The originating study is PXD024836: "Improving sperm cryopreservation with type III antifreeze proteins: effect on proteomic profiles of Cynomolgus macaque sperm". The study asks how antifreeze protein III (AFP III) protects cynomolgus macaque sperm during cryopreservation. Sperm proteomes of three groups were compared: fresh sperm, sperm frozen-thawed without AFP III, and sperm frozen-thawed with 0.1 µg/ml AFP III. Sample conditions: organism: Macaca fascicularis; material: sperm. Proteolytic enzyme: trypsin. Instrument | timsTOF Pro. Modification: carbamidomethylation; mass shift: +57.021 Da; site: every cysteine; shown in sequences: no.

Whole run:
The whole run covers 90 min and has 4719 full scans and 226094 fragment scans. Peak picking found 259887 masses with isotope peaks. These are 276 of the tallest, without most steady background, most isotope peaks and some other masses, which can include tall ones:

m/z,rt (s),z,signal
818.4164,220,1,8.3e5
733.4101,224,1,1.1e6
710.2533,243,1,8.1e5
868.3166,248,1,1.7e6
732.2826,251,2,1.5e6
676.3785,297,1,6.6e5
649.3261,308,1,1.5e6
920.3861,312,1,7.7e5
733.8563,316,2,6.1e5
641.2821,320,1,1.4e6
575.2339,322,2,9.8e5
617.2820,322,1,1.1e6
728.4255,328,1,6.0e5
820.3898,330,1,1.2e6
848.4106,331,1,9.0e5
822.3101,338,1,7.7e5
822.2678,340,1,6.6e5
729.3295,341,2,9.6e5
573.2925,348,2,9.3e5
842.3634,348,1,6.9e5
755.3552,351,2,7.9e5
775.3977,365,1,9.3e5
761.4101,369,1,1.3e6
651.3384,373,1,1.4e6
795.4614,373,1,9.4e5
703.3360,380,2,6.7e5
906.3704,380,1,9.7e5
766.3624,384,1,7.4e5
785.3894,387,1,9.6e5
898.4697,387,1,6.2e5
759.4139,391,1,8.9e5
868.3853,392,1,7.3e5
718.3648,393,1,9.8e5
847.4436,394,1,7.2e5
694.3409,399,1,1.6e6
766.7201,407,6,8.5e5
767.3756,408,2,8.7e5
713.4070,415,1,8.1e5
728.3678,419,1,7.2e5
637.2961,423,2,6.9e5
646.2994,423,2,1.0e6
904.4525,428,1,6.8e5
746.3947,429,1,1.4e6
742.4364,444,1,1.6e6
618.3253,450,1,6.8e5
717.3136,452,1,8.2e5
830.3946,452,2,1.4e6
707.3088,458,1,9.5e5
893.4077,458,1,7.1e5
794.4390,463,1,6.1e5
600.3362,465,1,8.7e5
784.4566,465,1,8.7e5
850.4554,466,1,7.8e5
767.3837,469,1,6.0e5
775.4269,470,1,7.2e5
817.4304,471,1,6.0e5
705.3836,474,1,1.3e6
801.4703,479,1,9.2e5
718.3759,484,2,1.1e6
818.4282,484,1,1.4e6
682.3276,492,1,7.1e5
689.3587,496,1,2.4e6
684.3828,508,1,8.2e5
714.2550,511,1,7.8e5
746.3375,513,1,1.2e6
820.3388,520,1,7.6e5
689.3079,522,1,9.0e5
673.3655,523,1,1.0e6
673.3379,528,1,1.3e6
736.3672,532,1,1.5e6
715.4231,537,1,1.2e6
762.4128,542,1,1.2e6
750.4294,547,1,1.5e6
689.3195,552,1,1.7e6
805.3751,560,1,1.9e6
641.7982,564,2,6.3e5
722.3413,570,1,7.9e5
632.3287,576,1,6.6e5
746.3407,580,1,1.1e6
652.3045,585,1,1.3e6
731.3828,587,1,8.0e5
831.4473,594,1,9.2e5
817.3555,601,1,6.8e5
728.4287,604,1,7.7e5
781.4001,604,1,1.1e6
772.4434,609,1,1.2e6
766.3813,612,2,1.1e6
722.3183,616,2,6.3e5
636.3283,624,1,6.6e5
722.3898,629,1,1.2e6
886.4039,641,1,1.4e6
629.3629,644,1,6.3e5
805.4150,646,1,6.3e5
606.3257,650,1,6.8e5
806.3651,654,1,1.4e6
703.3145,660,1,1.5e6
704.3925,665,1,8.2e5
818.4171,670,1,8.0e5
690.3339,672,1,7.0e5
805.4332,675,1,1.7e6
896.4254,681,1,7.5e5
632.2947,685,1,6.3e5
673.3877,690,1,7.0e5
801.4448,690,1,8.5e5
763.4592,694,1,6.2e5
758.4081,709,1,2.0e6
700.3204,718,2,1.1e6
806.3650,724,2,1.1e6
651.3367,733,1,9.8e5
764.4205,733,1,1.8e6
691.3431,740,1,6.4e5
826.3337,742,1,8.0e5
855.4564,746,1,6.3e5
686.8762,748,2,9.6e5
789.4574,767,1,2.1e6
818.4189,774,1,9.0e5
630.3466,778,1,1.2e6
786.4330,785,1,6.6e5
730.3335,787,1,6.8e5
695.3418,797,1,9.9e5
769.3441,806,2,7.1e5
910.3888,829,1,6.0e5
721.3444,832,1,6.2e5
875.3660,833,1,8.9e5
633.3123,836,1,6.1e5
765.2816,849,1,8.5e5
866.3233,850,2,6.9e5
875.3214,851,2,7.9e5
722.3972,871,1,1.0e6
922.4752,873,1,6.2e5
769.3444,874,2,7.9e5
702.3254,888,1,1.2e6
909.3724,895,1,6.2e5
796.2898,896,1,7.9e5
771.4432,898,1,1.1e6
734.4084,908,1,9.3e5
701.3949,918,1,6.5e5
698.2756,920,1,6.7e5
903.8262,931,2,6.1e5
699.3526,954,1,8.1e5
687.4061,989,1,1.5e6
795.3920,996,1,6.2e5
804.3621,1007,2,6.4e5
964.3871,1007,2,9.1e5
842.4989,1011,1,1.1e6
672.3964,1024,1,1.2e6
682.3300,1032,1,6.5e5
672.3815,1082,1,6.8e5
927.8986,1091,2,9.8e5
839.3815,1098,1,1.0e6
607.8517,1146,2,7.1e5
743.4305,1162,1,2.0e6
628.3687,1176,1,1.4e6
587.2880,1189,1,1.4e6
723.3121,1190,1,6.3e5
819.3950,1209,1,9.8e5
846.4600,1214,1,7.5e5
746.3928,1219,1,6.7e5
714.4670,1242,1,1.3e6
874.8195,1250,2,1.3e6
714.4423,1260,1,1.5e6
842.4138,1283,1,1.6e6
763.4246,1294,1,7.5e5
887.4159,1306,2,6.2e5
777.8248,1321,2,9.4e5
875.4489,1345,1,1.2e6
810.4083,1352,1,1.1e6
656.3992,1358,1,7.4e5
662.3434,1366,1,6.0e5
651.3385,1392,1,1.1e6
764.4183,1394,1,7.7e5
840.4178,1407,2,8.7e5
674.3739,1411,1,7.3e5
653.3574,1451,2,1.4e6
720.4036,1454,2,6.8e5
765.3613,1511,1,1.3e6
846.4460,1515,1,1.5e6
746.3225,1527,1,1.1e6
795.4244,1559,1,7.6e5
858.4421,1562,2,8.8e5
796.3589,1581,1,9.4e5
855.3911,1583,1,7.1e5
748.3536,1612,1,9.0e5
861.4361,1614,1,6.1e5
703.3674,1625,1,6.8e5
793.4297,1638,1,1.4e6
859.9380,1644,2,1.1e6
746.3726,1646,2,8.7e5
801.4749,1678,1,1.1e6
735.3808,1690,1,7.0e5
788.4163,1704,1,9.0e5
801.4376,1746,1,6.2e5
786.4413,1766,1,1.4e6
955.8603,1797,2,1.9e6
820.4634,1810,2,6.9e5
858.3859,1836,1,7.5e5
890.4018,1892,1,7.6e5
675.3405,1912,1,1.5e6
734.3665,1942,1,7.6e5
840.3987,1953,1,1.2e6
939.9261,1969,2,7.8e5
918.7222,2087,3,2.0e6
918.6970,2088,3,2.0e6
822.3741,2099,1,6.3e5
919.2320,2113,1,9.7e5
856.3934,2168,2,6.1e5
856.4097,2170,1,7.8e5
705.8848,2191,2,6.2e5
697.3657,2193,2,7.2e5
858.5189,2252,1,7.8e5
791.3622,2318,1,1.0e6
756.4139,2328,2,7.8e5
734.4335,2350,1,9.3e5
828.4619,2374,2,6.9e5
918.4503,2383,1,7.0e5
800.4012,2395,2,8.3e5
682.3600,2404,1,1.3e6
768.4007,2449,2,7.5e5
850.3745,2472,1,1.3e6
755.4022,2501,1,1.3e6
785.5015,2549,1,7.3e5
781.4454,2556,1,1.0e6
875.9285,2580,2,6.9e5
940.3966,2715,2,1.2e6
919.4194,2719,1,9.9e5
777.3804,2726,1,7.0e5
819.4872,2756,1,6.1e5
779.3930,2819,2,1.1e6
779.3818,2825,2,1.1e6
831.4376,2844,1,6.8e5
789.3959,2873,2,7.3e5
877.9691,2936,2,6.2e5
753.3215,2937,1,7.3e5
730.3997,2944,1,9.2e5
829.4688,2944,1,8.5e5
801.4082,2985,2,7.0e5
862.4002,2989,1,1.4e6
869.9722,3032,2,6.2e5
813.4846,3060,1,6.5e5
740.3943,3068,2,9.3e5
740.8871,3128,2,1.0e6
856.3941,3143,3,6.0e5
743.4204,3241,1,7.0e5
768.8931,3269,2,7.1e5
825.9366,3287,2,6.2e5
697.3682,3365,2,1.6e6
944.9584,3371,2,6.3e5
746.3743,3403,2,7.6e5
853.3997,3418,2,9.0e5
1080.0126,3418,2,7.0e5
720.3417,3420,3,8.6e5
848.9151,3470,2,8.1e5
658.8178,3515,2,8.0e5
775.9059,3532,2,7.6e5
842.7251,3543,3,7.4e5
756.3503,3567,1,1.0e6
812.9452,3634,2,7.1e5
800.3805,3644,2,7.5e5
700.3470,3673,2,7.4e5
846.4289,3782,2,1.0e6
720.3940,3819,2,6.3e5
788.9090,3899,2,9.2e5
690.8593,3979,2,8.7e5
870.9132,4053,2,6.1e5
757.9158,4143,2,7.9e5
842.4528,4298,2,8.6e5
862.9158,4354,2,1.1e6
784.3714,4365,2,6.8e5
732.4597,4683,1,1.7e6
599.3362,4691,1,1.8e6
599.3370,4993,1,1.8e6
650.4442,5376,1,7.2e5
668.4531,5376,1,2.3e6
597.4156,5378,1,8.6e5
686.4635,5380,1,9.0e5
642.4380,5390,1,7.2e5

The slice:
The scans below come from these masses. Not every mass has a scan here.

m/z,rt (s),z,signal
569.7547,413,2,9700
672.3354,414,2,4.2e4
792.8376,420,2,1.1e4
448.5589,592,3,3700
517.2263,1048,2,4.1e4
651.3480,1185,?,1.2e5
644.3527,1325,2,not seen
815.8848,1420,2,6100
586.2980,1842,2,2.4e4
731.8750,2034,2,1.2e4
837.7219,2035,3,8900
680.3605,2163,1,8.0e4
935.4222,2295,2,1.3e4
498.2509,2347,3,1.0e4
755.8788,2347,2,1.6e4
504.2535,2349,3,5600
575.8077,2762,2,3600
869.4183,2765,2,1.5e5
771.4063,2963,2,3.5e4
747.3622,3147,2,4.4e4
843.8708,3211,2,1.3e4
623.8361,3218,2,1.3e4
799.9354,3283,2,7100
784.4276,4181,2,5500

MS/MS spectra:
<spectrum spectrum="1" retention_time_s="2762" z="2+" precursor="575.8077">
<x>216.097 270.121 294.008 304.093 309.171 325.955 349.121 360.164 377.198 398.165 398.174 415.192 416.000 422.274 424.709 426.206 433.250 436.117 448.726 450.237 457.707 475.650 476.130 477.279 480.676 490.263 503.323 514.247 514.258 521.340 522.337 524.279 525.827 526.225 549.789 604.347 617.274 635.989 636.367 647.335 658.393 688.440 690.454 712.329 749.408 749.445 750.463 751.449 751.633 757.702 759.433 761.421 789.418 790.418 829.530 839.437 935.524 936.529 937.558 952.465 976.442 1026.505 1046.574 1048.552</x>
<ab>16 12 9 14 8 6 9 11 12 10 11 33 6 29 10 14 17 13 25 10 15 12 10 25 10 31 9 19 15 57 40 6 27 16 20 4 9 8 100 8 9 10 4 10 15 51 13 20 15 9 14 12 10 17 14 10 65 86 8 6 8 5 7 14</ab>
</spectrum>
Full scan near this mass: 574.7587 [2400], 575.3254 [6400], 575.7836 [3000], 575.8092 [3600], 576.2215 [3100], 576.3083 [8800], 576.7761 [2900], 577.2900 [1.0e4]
Annotation:
422.274,y3
521.340,y4
636.367,y5
749.445,y6
935.524,y7
216.097,b2
1046.574,y8-NH3
712.329,b6-NH3
839.437,b7-H2O
415.192,int(WLD)
490.263,int(DVKF)
Candidate peptides: {"SQWLDVKFK": "99%"}

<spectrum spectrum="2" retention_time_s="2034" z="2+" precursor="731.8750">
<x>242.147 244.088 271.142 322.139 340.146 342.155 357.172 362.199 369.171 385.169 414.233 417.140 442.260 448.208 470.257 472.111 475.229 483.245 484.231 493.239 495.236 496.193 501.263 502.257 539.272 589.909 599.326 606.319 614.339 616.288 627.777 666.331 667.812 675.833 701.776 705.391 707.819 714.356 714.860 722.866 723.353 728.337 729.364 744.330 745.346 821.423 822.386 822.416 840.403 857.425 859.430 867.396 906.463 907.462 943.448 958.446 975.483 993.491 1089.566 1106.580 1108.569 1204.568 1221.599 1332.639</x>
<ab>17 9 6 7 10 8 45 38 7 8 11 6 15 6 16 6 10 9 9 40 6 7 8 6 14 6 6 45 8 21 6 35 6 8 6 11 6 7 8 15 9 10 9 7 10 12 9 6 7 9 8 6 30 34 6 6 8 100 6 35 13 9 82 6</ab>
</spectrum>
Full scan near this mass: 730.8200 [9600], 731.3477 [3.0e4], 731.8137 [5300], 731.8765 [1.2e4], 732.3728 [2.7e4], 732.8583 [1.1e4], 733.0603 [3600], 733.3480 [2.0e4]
Annotation:
362.199,y3
493.239,y4
606.319,y5
705.391,y6
906.463,y8
993.491,y9
1106.580,y10
1221.599,y11
242.147,b2
357.172,b3
470.257,b4
857.425,b8
475.229,y4-H2O
975.483,y9-H2O
1204.568,y11-NH3
1332.639,y12-NH3
666.331,y12-H2O++
340.146,b3-NH3
539.272,b5-H2O
840.403,b8-NH3
442.260,a4
722.866,p-H2O++
723.353,p-NH3++
244.088,int(QD)
414.233,int(SNVL)
907.462,y8 isotope
Candidate peptides: {"LQDLSSNVLMTNK": "99%"}

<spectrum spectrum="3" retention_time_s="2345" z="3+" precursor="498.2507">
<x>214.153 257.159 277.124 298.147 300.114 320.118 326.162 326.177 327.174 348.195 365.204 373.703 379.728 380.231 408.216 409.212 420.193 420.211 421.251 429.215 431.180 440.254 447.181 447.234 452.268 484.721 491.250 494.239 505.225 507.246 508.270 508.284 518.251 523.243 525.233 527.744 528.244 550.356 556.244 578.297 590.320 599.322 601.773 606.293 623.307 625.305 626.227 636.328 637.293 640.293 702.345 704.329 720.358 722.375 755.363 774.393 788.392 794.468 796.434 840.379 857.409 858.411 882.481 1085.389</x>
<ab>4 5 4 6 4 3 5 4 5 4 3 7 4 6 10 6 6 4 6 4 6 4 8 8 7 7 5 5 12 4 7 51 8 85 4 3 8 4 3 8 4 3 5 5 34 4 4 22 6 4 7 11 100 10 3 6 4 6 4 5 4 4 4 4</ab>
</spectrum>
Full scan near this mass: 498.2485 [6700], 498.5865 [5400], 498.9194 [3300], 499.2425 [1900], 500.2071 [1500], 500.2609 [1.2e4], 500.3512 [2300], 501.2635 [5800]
Annotation:
421.251,y3
508.284,y4
623.307,y5
720.358,y6
857.409,y7
429.215,y7++
408.216,b4
523.243,b5
636.328,b6
257.159,y2-NH3
491.250,y4-NH3
702.345,y6-H2O
420.211,y7-H2O++
277.124,b3-H2O
484.721,b9-NH3++
527.744,b10-H2O++
601.773,b11-NH3++
300.114,int(PDS)
447.181,int(PDSF)
Candidate peptides: {"QS[Dehydrated]PLDIHPDSFVR": "50%", "QSPLD[Dehydrated]IHPDSFVR": "40%", "anything else": "10%"}
Localization is not certain.

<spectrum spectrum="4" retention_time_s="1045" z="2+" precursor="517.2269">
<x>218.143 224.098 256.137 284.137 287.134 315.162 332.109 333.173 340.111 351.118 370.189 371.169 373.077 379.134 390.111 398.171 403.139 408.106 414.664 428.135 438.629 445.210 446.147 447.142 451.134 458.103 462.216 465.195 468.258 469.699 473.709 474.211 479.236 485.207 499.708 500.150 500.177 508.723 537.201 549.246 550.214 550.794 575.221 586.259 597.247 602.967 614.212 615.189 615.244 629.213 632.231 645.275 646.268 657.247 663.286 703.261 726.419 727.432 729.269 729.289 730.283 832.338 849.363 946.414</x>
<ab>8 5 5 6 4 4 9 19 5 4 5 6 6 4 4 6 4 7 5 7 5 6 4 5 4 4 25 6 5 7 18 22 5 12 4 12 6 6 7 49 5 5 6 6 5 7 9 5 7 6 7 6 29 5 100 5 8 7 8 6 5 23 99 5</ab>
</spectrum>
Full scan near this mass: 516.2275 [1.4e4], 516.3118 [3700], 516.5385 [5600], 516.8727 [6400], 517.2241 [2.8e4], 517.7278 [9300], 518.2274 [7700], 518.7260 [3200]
Annotation:
333.173,y3
462.216,y4
549.246,y5
663.286,y6
849.363,y7
946.414,y8
473.709,y8++
371.169,b3
485.207,b4
315.162,y3-H2O
645.275,y6-H2O
646.268,y6-NH3
832.338,y7-NH3
465.195,y8-NH3++
284.137,int(PW)
403.139,int(SEDA)
446.147,int(NSED)
729.269,int(PWNSED)
Candidate peptides: {"SPWNSEDAK": "99%"}

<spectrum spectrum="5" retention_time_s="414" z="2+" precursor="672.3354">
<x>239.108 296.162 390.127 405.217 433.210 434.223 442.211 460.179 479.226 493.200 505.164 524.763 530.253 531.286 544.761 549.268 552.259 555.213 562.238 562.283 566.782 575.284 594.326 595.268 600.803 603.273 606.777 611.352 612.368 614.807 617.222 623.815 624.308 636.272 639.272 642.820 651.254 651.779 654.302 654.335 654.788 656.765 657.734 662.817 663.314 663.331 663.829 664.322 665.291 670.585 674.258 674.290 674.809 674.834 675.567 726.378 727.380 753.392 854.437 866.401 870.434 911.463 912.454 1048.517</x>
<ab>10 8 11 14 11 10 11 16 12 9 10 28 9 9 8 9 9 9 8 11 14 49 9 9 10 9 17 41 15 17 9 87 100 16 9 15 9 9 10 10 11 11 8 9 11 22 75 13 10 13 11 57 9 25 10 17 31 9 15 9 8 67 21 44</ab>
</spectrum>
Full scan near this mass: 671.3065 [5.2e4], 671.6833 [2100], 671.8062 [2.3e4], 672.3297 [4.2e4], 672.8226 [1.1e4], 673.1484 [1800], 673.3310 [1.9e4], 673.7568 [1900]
Annotation:
611.352,y5
726.378,y6
854.437,y7
911.463,y8
1048.517,y9
524.763,y9++
575.284,y10++
623.815,y11++
296.162,b3
433.210,b4
594.326,y5-NH3
566.782,y10-NH3++
614.807,y11-H2O++
405.217,a4
663.331,p-H2O++
663.829,p-NH3++
Candidate peptides: {"PPTHGQDVHVTR": "99%"}

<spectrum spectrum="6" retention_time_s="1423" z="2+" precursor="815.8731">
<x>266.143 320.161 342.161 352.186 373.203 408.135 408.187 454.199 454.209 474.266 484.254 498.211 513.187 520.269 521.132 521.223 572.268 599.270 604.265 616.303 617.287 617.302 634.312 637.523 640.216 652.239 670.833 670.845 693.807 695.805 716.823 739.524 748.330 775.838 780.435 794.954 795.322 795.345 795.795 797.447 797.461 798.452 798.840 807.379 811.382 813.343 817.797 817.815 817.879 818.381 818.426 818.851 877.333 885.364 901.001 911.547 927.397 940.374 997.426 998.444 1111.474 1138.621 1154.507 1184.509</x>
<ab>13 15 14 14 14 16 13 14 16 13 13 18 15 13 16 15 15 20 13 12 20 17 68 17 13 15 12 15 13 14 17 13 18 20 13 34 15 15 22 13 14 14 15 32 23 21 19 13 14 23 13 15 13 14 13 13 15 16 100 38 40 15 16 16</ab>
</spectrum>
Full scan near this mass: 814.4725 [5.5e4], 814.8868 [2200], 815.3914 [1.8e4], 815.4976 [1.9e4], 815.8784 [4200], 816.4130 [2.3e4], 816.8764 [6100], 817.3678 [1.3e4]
Annotation:
454.209,y3
813.343,y7
997.426,y9
1111.474,y10
520.269,b5
634.312,b6
818.381,b8
795.345,y7-H2O
616.303,b6-H2O
617.287,b6-NH3
Candidate peptides: {"ISTFANPSSSGQCFK": "70%", "anything else": "30%"}

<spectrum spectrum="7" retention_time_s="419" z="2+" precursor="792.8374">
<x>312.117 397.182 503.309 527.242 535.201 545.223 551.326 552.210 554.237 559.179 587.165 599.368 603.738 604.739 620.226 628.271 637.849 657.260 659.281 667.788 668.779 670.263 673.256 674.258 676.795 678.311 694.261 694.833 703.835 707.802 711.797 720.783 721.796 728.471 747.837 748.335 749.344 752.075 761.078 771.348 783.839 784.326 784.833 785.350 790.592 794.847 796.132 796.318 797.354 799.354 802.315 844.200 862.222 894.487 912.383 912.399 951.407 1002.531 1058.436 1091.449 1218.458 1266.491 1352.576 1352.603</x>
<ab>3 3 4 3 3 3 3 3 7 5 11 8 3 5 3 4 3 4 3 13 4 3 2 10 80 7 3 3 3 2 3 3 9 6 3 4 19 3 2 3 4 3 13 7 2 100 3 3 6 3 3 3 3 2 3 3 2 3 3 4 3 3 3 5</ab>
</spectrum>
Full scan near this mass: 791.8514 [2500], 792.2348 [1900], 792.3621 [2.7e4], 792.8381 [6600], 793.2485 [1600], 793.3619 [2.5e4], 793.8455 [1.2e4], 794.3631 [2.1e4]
Annotation:
554.237,y4
797.354,y6
912.399,y7
628.271,y10++
1352.603,y11
676.795,y11++
667.788,y11-H2O++
783.839,p-H2O++
784.326,p-NH3++
Candidate peptides: {"TMPNTQDKDYEDK": "50%", "anything else": "50%"}

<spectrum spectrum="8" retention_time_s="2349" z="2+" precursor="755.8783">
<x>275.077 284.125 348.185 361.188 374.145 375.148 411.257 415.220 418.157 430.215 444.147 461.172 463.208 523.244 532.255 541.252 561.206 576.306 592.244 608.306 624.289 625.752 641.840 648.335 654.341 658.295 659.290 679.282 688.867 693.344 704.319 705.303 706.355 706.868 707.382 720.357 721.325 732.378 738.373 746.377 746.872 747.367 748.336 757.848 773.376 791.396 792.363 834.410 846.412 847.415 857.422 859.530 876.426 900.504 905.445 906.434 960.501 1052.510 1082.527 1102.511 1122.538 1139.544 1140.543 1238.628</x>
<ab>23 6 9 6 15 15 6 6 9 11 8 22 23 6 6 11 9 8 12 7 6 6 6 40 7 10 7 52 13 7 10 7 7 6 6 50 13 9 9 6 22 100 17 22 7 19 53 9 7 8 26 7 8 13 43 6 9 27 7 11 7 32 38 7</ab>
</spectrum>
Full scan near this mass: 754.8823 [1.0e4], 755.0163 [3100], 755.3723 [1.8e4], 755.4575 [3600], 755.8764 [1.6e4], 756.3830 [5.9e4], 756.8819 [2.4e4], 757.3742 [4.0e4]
Annotation:
720.357,y6
857.422,y7
648.335,y11++
541.252,b5
654.341,b6
791.396,b7
523.244,b5-H2O
773.376,b7-H2O
746.872,p-H2O++
747.367,p-NH3++
576.306,int(PLDIH)
Candidate peptides: {"QSPLDIHPDSFVR": "60%", "anything else": "40%"}

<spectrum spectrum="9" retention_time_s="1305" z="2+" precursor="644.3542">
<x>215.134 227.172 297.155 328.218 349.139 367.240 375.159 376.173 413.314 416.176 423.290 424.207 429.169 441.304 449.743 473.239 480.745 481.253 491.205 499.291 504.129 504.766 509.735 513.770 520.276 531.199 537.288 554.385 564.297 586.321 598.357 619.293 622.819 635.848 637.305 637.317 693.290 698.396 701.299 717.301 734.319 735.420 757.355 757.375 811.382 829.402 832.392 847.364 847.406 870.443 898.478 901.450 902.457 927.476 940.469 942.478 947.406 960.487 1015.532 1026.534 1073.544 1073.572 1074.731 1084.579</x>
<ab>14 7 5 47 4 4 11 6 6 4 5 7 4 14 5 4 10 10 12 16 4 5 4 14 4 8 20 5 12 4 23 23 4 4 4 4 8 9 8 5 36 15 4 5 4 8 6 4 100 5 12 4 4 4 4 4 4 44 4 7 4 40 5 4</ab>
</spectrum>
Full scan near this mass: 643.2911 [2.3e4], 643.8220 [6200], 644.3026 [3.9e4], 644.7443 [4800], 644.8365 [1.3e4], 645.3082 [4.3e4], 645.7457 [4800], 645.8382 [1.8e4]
Annotation:
376.173,y4
491.205,y5
619.293,y6
734.319,y7
847.406,y8
424.207,y8++
960.487,y9
480.745,y9++
1073.572,y10
537.288,y10++
215.134,b2
328.218,b3
441.304,b4
554.385,b5
1084.579,b10
717.301,y7-NH3
829.402,y8-H2O
942.478,y9-H2O
423.290,b4-H2O
635.848,p-NH3++
227.172,int(II)
416.176,int(DKDG)
Candidate peptides: {"TIIILDKDGDGK": "40%", "TILILDKDGDGK": "40%", "TIILLDKDGDGK": "20%"}
The I/L forms fit the peaks equally well.

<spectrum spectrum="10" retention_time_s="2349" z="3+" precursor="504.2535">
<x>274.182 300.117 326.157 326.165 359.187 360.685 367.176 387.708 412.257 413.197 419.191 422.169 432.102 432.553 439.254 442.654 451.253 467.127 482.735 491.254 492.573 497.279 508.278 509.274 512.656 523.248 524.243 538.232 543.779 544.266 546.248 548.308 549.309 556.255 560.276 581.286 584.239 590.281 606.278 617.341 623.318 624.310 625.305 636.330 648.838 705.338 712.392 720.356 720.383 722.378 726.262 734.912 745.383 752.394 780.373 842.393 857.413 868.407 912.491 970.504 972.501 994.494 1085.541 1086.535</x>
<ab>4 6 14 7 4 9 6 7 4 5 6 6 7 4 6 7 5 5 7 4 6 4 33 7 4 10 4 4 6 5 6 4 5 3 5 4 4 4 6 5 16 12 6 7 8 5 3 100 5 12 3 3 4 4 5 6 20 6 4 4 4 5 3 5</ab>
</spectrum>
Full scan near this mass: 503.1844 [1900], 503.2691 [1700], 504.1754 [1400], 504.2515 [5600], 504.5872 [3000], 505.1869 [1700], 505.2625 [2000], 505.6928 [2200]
Annotation:
274.182,y2
508.278,y4
623.318,y5
720.356,y6
360.685,y6++
857.413,y7
970.504,y8
1085.541,y9
491.254,y4-NH3
606.278,y5-NH3
523.248,b5-H2O
524.243,b5-NH3
636.330,b6-H2O
300.117,int(PDS)
413.197,int(SPLD)
439.254,int(PLDI)
546.248,int(PDSFV)
Candidate peptides: {"QSPLDIHPDSFVR": "99%"}

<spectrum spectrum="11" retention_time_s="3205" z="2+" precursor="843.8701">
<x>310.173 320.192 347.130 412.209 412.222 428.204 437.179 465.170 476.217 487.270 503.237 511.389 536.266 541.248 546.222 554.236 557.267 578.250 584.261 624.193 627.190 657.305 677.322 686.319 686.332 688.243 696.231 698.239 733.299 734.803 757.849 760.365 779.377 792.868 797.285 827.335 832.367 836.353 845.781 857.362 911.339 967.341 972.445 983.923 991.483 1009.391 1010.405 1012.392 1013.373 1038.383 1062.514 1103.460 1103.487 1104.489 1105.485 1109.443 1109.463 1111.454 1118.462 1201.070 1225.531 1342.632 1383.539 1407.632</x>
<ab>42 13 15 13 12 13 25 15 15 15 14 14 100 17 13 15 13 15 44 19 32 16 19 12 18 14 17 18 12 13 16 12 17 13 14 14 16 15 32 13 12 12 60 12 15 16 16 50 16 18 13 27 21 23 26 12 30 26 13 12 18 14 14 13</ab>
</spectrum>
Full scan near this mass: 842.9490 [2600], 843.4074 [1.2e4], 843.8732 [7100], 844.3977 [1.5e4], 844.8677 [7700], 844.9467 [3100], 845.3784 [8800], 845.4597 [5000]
Annotation:
310.173,y2
536.266,y4
972.445,y7
1103.487,y8
657.305,y10++
757.849,y13++
584.261,b7
1038.383,b10
677.322,y11-NH3++
437.179,int(CYL)
1104.489,y8 isotope
1105.485,y8 2nd isotope
Candidate peptides: {"GDSGGPLMCYLPEYK": "99%"}

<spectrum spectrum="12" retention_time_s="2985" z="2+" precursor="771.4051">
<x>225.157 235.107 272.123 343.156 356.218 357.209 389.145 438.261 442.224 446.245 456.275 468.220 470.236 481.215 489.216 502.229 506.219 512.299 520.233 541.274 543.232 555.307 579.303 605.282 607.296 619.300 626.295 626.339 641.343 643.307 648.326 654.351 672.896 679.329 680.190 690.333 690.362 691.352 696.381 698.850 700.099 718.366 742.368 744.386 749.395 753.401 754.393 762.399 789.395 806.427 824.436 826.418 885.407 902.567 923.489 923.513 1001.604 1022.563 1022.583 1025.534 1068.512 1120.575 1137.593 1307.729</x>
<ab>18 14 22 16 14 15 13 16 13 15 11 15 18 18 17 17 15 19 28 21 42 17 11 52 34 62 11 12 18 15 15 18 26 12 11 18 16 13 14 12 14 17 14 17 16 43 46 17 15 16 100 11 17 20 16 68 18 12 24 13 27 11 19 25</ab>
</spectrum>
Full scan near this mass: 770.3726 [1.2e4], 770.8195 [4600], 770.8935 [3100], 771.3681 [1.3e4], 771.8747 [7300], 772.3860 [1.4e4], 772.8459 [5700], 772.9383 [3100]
Annotation:
696.381,y6
753.401,y7
824.436,y8
923.513,y9
1022.583,y10
1137.593,y11
1307.729,y13
654.351,y13++
235.107,b2
520.233,b5
619.300,b6
718.366,b7
789.395,b8
1120.575,y11-NH3
502.229,b5-H2O
762.399,p-H2O++
272.123,int(GDV)
Candidate peptides: {"YAIGDVVAGPMLAHK": "99%"}

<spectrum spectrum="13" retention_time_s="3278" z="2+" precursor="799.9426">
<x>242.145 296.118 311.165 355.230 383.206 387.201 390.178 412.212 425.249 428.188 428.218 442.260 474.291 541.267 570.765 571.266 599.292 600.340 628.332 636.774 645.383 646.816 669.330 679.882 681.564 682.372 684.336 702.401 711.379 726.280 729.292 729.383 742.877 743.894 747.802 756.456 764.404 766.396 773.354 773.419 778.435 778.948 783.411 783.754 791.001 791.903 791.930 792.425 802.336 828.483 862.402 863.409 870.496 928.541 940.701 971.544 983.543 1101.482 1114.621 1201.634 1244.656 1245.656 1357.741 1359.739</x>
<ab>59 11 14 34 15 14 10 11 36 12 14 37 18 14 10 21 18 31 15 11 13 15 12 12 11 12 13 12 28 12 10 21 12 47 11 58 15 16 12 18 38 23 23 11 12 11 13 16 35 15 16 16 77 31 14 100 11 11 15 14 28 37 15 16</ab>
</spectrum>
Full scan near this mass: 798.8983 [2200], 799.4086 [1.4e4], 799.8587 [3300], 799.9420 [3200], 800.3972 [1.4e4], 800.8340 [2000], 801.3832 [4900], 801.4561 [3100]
Annotation:
474.291,y4
645.383,y5
702.401,y6
870.496,y8
971.544,y9
1244.656,y11
1357.741,y12
242.145,b2
355.230,b3
442.260,b4
628.332,b5
729.383,b6
711.379,b6-H2O
783.411,b7-NH3
600.340,a5
387.201,int(LSW)
425.249,int(PGK[Carbamyl]V)
1245.656,y11 isotope
Candidate peptides: {"IQLSWTAPGK[Carbamyl]VLDK": "85%", "anything else": "15%"}

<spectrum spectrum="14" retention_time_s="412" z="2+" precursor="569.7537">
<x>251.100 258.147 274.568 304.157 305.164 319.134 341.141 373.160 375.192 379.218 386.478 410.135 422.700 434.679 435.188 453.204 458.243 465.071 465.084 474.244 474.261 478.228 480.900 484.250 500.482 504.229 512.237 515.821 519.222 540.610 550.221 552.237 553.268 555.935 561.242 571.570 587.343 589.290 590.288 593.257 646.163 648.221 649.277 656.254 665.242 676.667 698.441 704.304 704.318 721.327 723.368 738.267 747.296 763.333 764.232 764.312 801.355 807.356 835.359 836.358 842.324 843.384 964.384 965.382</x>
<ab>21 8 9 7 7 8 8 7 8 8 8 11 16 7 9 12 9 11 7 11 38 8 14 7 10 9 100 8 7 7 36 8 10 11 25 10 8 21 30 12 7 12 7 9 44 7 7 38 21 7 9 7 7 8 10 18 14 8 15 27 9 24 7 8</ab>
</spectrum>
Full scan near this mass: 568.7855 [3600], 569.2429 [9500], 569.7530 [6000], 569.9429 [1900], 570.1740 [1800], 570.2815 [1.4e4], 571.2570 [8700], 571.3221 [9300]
Annotation:
304.157,y2
375.192,y3
474.261,y4
589.290,y5
704.318,y6
512.237,y8++
435.188,b3
550.221,b4
665.242,b5
764.312,b6
835.359,b7
964.384,b8
843.384,y7-NH3
648.221,b5-NH3
747.296,b6-NH3
251.100,a2
807.356,a7
561.242,p-NH3++
965.382,b8 isotope
Candidate peptides: {"DYRDDVAER": "99%"}

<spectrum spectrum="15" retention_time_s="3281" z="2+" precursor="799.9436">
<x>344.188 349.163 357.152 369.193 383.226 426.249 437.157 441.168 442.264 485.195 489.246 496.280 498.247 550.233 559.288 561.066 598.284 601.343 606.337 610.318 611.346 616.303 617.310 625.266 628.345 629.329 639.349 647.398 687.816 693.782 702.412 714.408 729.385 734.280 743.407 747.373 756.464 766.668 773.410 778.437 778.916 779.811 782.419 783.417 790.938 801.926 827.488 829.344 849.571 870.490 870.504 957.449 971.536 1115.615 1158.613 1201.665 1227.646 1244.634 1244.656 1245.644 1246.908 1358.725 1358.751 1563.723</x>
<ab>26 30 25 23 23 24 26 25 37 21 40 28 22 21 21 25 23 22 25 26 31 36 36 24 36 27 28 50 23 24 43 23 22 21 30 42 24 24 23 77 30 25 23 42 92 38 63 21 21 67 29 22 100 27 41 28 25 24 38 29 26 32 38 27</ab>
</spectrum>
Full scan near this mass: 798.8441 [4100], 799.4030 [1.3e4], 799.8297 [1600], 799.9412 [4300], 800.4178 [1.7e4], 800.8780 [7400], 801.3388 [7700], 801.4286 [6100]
Annotation:
702.412,y6
870.504,y8
971.536,y9
1244.656,y11
743.407,y13++
442.264,b4
628.345,b5
729.385,b6
1227.646,y11-NH3
782.419,b7-H2O
790.938,p-H2O++
Candidate peptides: {"IQLSWTAPGKVLDK[Carbamyl]": "25%", "IQLSWTAPGK[Carbamyl]VLDK": "15%", "anything else": "60%"}
Localization is not certain.

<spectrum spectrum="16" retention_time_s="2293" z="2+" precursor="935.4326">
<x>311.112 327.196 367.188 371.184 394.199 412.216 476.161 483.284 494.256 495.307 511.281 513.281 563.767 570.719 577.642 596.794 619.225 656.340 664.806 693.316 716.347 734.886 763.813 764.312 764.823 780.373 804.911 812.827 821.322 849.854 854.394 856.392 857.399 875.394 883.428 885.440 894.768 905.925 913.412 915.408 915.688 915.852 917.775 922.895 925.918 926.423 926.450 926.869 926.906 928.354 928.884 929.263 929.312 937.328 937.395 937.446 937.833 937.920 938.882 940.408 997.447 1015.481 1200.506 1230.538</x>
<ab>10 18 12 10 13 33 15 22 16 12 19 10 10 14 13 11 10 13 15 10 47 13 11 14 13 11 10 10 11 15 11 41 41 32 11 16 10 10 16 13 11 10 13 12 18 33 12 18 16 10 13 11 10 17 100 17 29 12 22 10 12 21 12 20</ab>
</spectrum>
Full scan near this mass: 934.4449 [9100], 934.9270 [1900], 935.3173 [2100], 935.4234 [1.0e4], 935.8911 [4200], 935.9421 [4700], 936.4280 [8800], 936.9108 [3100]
Annotation:
716.347,y6
1230.538,y11
412.216,b4
511.281,b5
856.392,b8
997.447,y9-NH3
394.199,b4-H2O
494.256,b5-NH3
483.284,a5
926.423,p-H2O++
926.906,p-NH3++
857.399,b8 isotope
Candidate peptides: {"SPLNVESEPNSPQTQDK": "80%", "anything else": "20%"}

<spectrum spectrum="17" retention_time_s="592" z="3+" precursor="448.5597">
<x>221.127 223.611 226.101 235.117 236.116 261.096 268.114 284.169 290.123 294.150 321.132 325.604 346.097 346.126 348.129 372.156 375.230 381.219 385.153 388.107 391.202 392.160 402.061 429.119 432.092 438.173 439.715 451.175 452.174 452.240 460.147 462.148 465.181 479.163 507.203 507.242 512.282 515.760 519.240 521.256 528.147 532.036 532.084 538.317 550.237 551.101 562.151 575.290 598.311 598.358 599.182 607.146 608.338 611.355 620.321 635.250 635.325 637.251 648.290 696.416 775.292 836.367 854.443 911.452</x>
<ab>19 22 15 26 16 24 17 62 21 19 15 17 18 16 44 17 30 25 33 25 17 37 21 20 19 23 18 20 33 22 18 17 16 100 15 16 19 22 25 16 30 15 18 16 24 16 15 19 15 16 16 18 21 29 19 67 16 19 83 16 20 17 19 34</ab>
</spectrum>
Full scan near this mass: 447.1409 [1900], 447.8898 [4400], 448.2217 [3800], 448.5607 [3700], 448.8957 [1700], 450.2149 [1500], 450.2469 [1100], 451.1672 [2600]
The same neutral mass as scan 5, in a different charge state, but 3 min later. Recurring here: that scan's y5, y7, y8 and y10++.
Annotation:
375.230,y3
512.282,y4
611.355,y5
854.443,y7
911.452,y8
575.290,y10++
515.760,y9-H2O++
Candidate peptides: {"PPTHGQDVHVTR": "55%", "anything else": "45%"}

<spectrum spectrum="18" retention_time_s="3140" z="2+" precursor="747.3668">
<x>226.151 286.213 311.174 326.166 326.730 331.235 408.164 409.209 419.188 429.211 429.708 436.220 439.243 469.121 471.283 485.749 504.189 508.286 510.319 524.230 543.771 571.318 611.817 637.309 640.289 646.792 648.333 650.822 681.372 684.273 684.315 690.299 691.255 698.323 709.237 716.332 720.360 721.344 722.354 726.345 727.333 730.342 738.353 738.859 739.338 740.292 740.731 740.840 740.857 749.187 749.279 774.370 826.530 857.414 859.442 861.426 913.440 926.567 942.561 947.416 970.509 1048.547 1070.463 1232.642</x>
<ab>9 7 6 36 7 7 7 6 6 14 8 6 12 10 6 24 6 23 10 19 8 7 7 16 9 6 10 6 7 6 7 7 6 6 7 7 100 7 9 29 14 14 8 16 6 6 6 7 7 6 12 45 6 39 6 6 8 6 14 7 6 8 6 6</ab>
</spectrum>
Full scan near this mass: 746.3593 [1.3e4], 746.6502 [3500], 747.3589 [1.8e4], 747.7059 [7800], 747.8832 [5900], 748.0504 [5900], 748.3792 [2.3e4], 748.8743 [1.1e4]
Relative to scan 10, this peptide measures about 17.02 Da lighter. Shared peaks include scan 10's y4, y6, y7 and y8.
Annotation:
508.286,y4
720.360,y6
857.414,y7
429.211,y7++
970.509,y8
485.749,y8++
648.333,y11++
409.209,b4
524.230,b5
637.309,b6
774.370,b7
436.220,b8++
738.353,p-H2O++
738.859,p-NH3++
326.166,int(PLD)
Candidate peptides: {"[Gln->pyro-Glu]-QSPLDIHPDSFVR": "99%"}

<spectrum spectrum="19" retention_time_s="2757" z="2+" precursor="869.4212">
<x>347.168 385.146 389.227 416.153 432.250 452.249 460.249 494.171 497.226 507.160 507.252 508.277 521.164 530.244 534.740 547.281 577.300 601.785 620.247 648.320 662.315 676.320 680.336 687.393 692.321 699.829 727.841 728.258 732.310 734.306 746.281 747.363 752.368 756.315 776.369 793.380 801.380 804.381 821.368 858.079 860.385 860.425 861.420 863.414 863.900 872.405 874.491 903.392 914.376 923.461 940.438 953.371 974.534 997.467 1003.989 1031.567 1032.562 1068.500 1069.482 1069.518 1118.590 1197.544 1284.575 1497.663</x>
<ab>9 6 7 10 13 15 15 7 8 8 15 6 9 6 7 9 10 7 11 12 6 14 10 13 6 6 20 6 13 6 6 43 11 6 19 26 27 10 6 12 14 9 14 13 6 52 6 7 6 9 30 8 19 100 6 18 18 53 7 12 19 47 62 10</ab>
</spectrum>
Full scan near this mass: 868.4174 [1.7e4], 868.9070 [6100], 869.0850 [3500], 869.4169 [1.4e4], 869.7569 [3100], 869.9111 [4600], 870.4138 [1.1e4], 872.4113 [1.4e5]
Annotation:
687.393,y6
974.534,y9
1031.567,y10
1118.590,y11
776.369,y14++
507.160,b4
620.247,b5
746.281,b7-H2O
860.425,p-H2O++
1032.562,y10 isotope
Candidate peptides: {"VSCCLSGTSVINELAK": "90%"}

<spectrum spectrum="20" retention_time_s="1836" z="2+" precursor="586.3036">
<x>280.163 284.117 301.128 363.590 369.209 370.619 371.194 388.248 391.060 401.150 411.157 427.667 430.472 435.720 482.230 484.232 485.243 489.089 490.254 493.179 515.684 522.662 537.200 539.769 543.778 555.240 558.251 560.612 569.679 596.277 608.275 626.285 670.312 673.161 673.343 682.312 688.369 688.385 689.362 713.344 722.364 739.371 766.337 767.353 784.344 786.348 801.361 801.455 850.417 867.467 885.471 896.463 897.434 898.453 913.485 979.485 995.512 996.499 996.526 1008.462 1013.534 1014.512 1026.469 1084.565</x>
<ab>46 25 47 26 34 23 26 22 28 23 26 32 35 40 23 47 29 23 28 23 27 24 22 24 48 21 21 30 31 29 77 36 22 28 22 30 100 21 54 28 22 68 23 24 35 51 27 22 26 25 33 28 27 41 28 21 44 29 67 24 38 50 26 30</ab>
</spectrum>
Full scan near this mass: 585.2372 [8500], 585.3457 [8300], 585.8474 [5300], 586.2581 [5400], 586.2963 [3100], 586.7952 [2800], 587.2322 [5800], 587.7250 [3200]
Annotation:
388.248,y3
688.385,y5
801.455,y6
1013.534,y8
1084.565,y9
484.232,b5
670.312,b6
784.344,b7
897.434,b8
867.467,y7-NH3
995.512,y8-H2O
996.499,y8-NH3
766.337,b7-H2O
1008.462,b9-NH3
Candidate peptides: {"SAET[Dehydrated]LWNIQK": "50%", "SAE[Dehydrated]TLWNIQK": "40%"}
Localization is not certain.

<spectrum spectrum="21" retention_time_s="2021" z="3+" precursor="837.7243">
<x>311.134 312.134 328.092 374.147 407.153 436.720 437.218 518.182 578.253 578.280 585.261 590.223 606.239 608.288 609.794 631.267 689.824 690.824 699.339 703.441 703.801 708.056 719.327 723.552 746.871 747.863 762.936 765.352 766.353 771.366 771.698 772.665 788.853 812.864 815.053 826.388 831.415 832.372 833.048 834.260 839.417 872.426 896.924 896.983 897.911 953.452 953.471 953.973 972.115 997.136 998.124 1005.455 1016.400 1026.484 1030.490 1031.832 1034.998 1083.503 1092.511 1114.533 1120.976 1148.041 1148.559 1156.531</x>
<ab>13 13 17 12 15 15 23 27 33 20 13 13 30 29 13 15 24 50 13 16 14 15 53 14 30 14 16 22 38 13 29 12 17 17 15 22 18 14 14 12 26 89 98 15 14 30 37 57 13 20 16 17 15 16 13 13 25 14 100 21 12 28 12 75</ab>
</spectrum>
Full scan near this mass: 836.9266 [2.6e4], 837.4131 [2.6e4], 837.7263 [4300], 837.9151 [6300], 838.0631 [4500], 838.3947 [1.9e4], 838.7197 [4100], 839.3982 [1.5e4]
Annotation:
872.426,y7
436.720,y7++
1114.533,y9
608.288,y10++
689.824,y11++
839.417,y14++
896.924,y15++
953.471,y16++
1034.998,y17++
1092.511,y18++
1156.531,y19++
771.366,y19+++
606.239,b5
719.327,b6
1026.484,y17-NH3++
1083.503,y18-H2O++
1148.041,y19-NH3++
311.134,b3-NH3
578.253,a5
407.153,int(QDY)
771.698,y19+++ isotope
953.973,y16++ isotope
Candidate peptides: {"AQQDYLN[Deamidated]SVIYTNQPTAQYHR": "98%"}

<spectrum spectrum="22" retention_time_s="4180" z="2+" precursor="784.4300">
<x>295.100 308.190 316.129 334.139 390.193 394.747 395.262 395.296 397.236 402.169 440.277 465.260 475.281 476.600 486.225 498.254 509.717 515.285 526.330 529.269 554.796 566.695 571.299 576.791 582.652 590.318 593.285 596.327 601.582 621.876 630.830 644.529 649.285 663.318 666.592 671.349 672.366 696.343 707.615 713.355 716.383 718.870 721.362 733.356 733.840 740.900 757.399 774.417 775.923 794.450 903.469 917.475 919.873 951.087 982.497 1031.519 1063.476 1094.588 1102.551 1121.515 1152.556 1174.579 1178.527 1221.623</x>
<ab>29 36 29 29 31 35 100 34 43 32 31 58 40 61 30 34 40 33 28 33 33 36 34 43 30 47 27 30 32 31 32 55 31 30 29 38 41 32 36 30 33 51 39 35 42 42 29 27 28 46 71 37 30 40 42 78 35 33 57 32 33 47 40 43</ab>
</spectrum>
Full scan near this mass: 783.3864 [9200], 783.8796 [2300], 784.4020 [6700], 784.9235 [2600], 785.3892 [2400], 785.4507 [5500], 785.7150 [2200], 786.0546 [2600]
Annotation:
475.281,y4
590.318,y5
774.417,y7
903.469,y8
1031.519,y9
1102.551,y10
395.262,b4
794.450,b8
757.399,y7-NH3
775.923,p-NH3++
Candidate peptides: {"PALLAAQEALDTLNK": "70%", "anything else": "30%"}

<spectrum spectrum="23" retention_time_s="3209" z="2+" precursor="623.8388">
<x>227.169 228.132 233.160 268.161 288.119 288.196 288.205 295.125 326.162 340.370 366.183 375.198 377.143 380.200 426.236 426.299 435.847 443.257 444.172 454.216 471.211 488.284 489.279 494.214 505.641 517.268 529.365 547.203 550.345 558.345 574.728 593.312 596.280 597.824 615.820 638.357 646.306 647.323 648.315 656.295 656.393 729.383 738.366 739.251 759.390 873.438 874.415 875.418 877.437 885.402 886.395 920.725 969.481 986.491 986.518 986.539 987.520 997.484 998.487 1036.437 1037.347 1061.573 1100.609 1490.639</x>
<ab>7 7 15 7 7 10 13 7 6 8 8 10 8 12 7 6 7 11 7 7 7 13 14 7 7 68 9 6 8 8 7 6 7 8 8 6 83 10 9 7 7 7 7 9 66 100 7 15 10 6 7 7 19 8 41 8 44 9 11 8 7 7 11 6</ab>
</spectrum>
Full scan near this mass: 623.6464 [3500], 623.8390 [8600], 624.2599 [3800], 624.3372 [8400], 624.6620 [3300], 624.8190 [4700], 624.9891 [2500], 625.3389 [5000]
Annotation:
288.205,y2
517.268,y5
646.306,y6
759.390,y7
380.200,y7++
873.438,y8
986.518,y9
488.284,b4
969.481,y9-NH3
233.160,a2
228.132,int(IN)
987.520,y9 isotope
Candidate peptides: {"FLINLEGGDIR": "99%"}

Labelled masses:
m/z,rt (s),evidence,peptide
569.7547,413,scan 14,DYRDDVAER
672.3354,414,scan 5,PPTHGQDVHVTR
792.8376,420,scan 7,TMPNTQDKDYEDK (uncertain)
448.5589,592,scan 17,PPTHGQDVHVTR (uncertain)
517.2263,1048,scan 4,SPWNSEDAK
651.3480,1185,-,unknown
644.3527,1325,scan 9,TIIILDKDGDGK (I or L uncertain)
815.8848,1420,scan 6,ISTFANPSSSGQCFK (uncertain)
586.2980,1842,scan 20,SAET[Dehydrated]LWNIQK (site uncertain)
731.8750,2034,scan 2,LQDLSSNVLMTNK
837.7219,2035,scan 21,AQQDYLN[Deamidated]SVIYTNQPTAQYHR
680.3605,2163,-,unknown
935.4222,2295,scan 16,SPLNVESEPNSPQTQDK (uncertain)
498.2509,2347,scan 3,QS[Dehydrated]PLDIHPDSFVR (site uncertain)
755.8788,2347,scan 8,QSPLDIHPDSFVR (uncertain)
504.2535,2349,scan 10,QSPLDIHPDSFVR
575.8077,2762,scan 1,SQWLDVKFK
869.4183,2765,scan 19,VSCCLSGTSVINELAK
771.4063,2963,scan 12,YAIGDVVAGPMLAHK
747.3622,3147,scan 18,[Gln->pyro-Glu]-QSPLDIHPDSFVR
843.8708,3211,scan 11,GDSGGPLMCYLPEYK
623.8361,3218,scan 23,FLINLEGGDIR
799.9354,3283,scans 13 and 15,IQLSWTAPGK[Carbamyl]VLDK
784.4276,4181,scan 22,PALLAAQEALDTLNK (uncertain)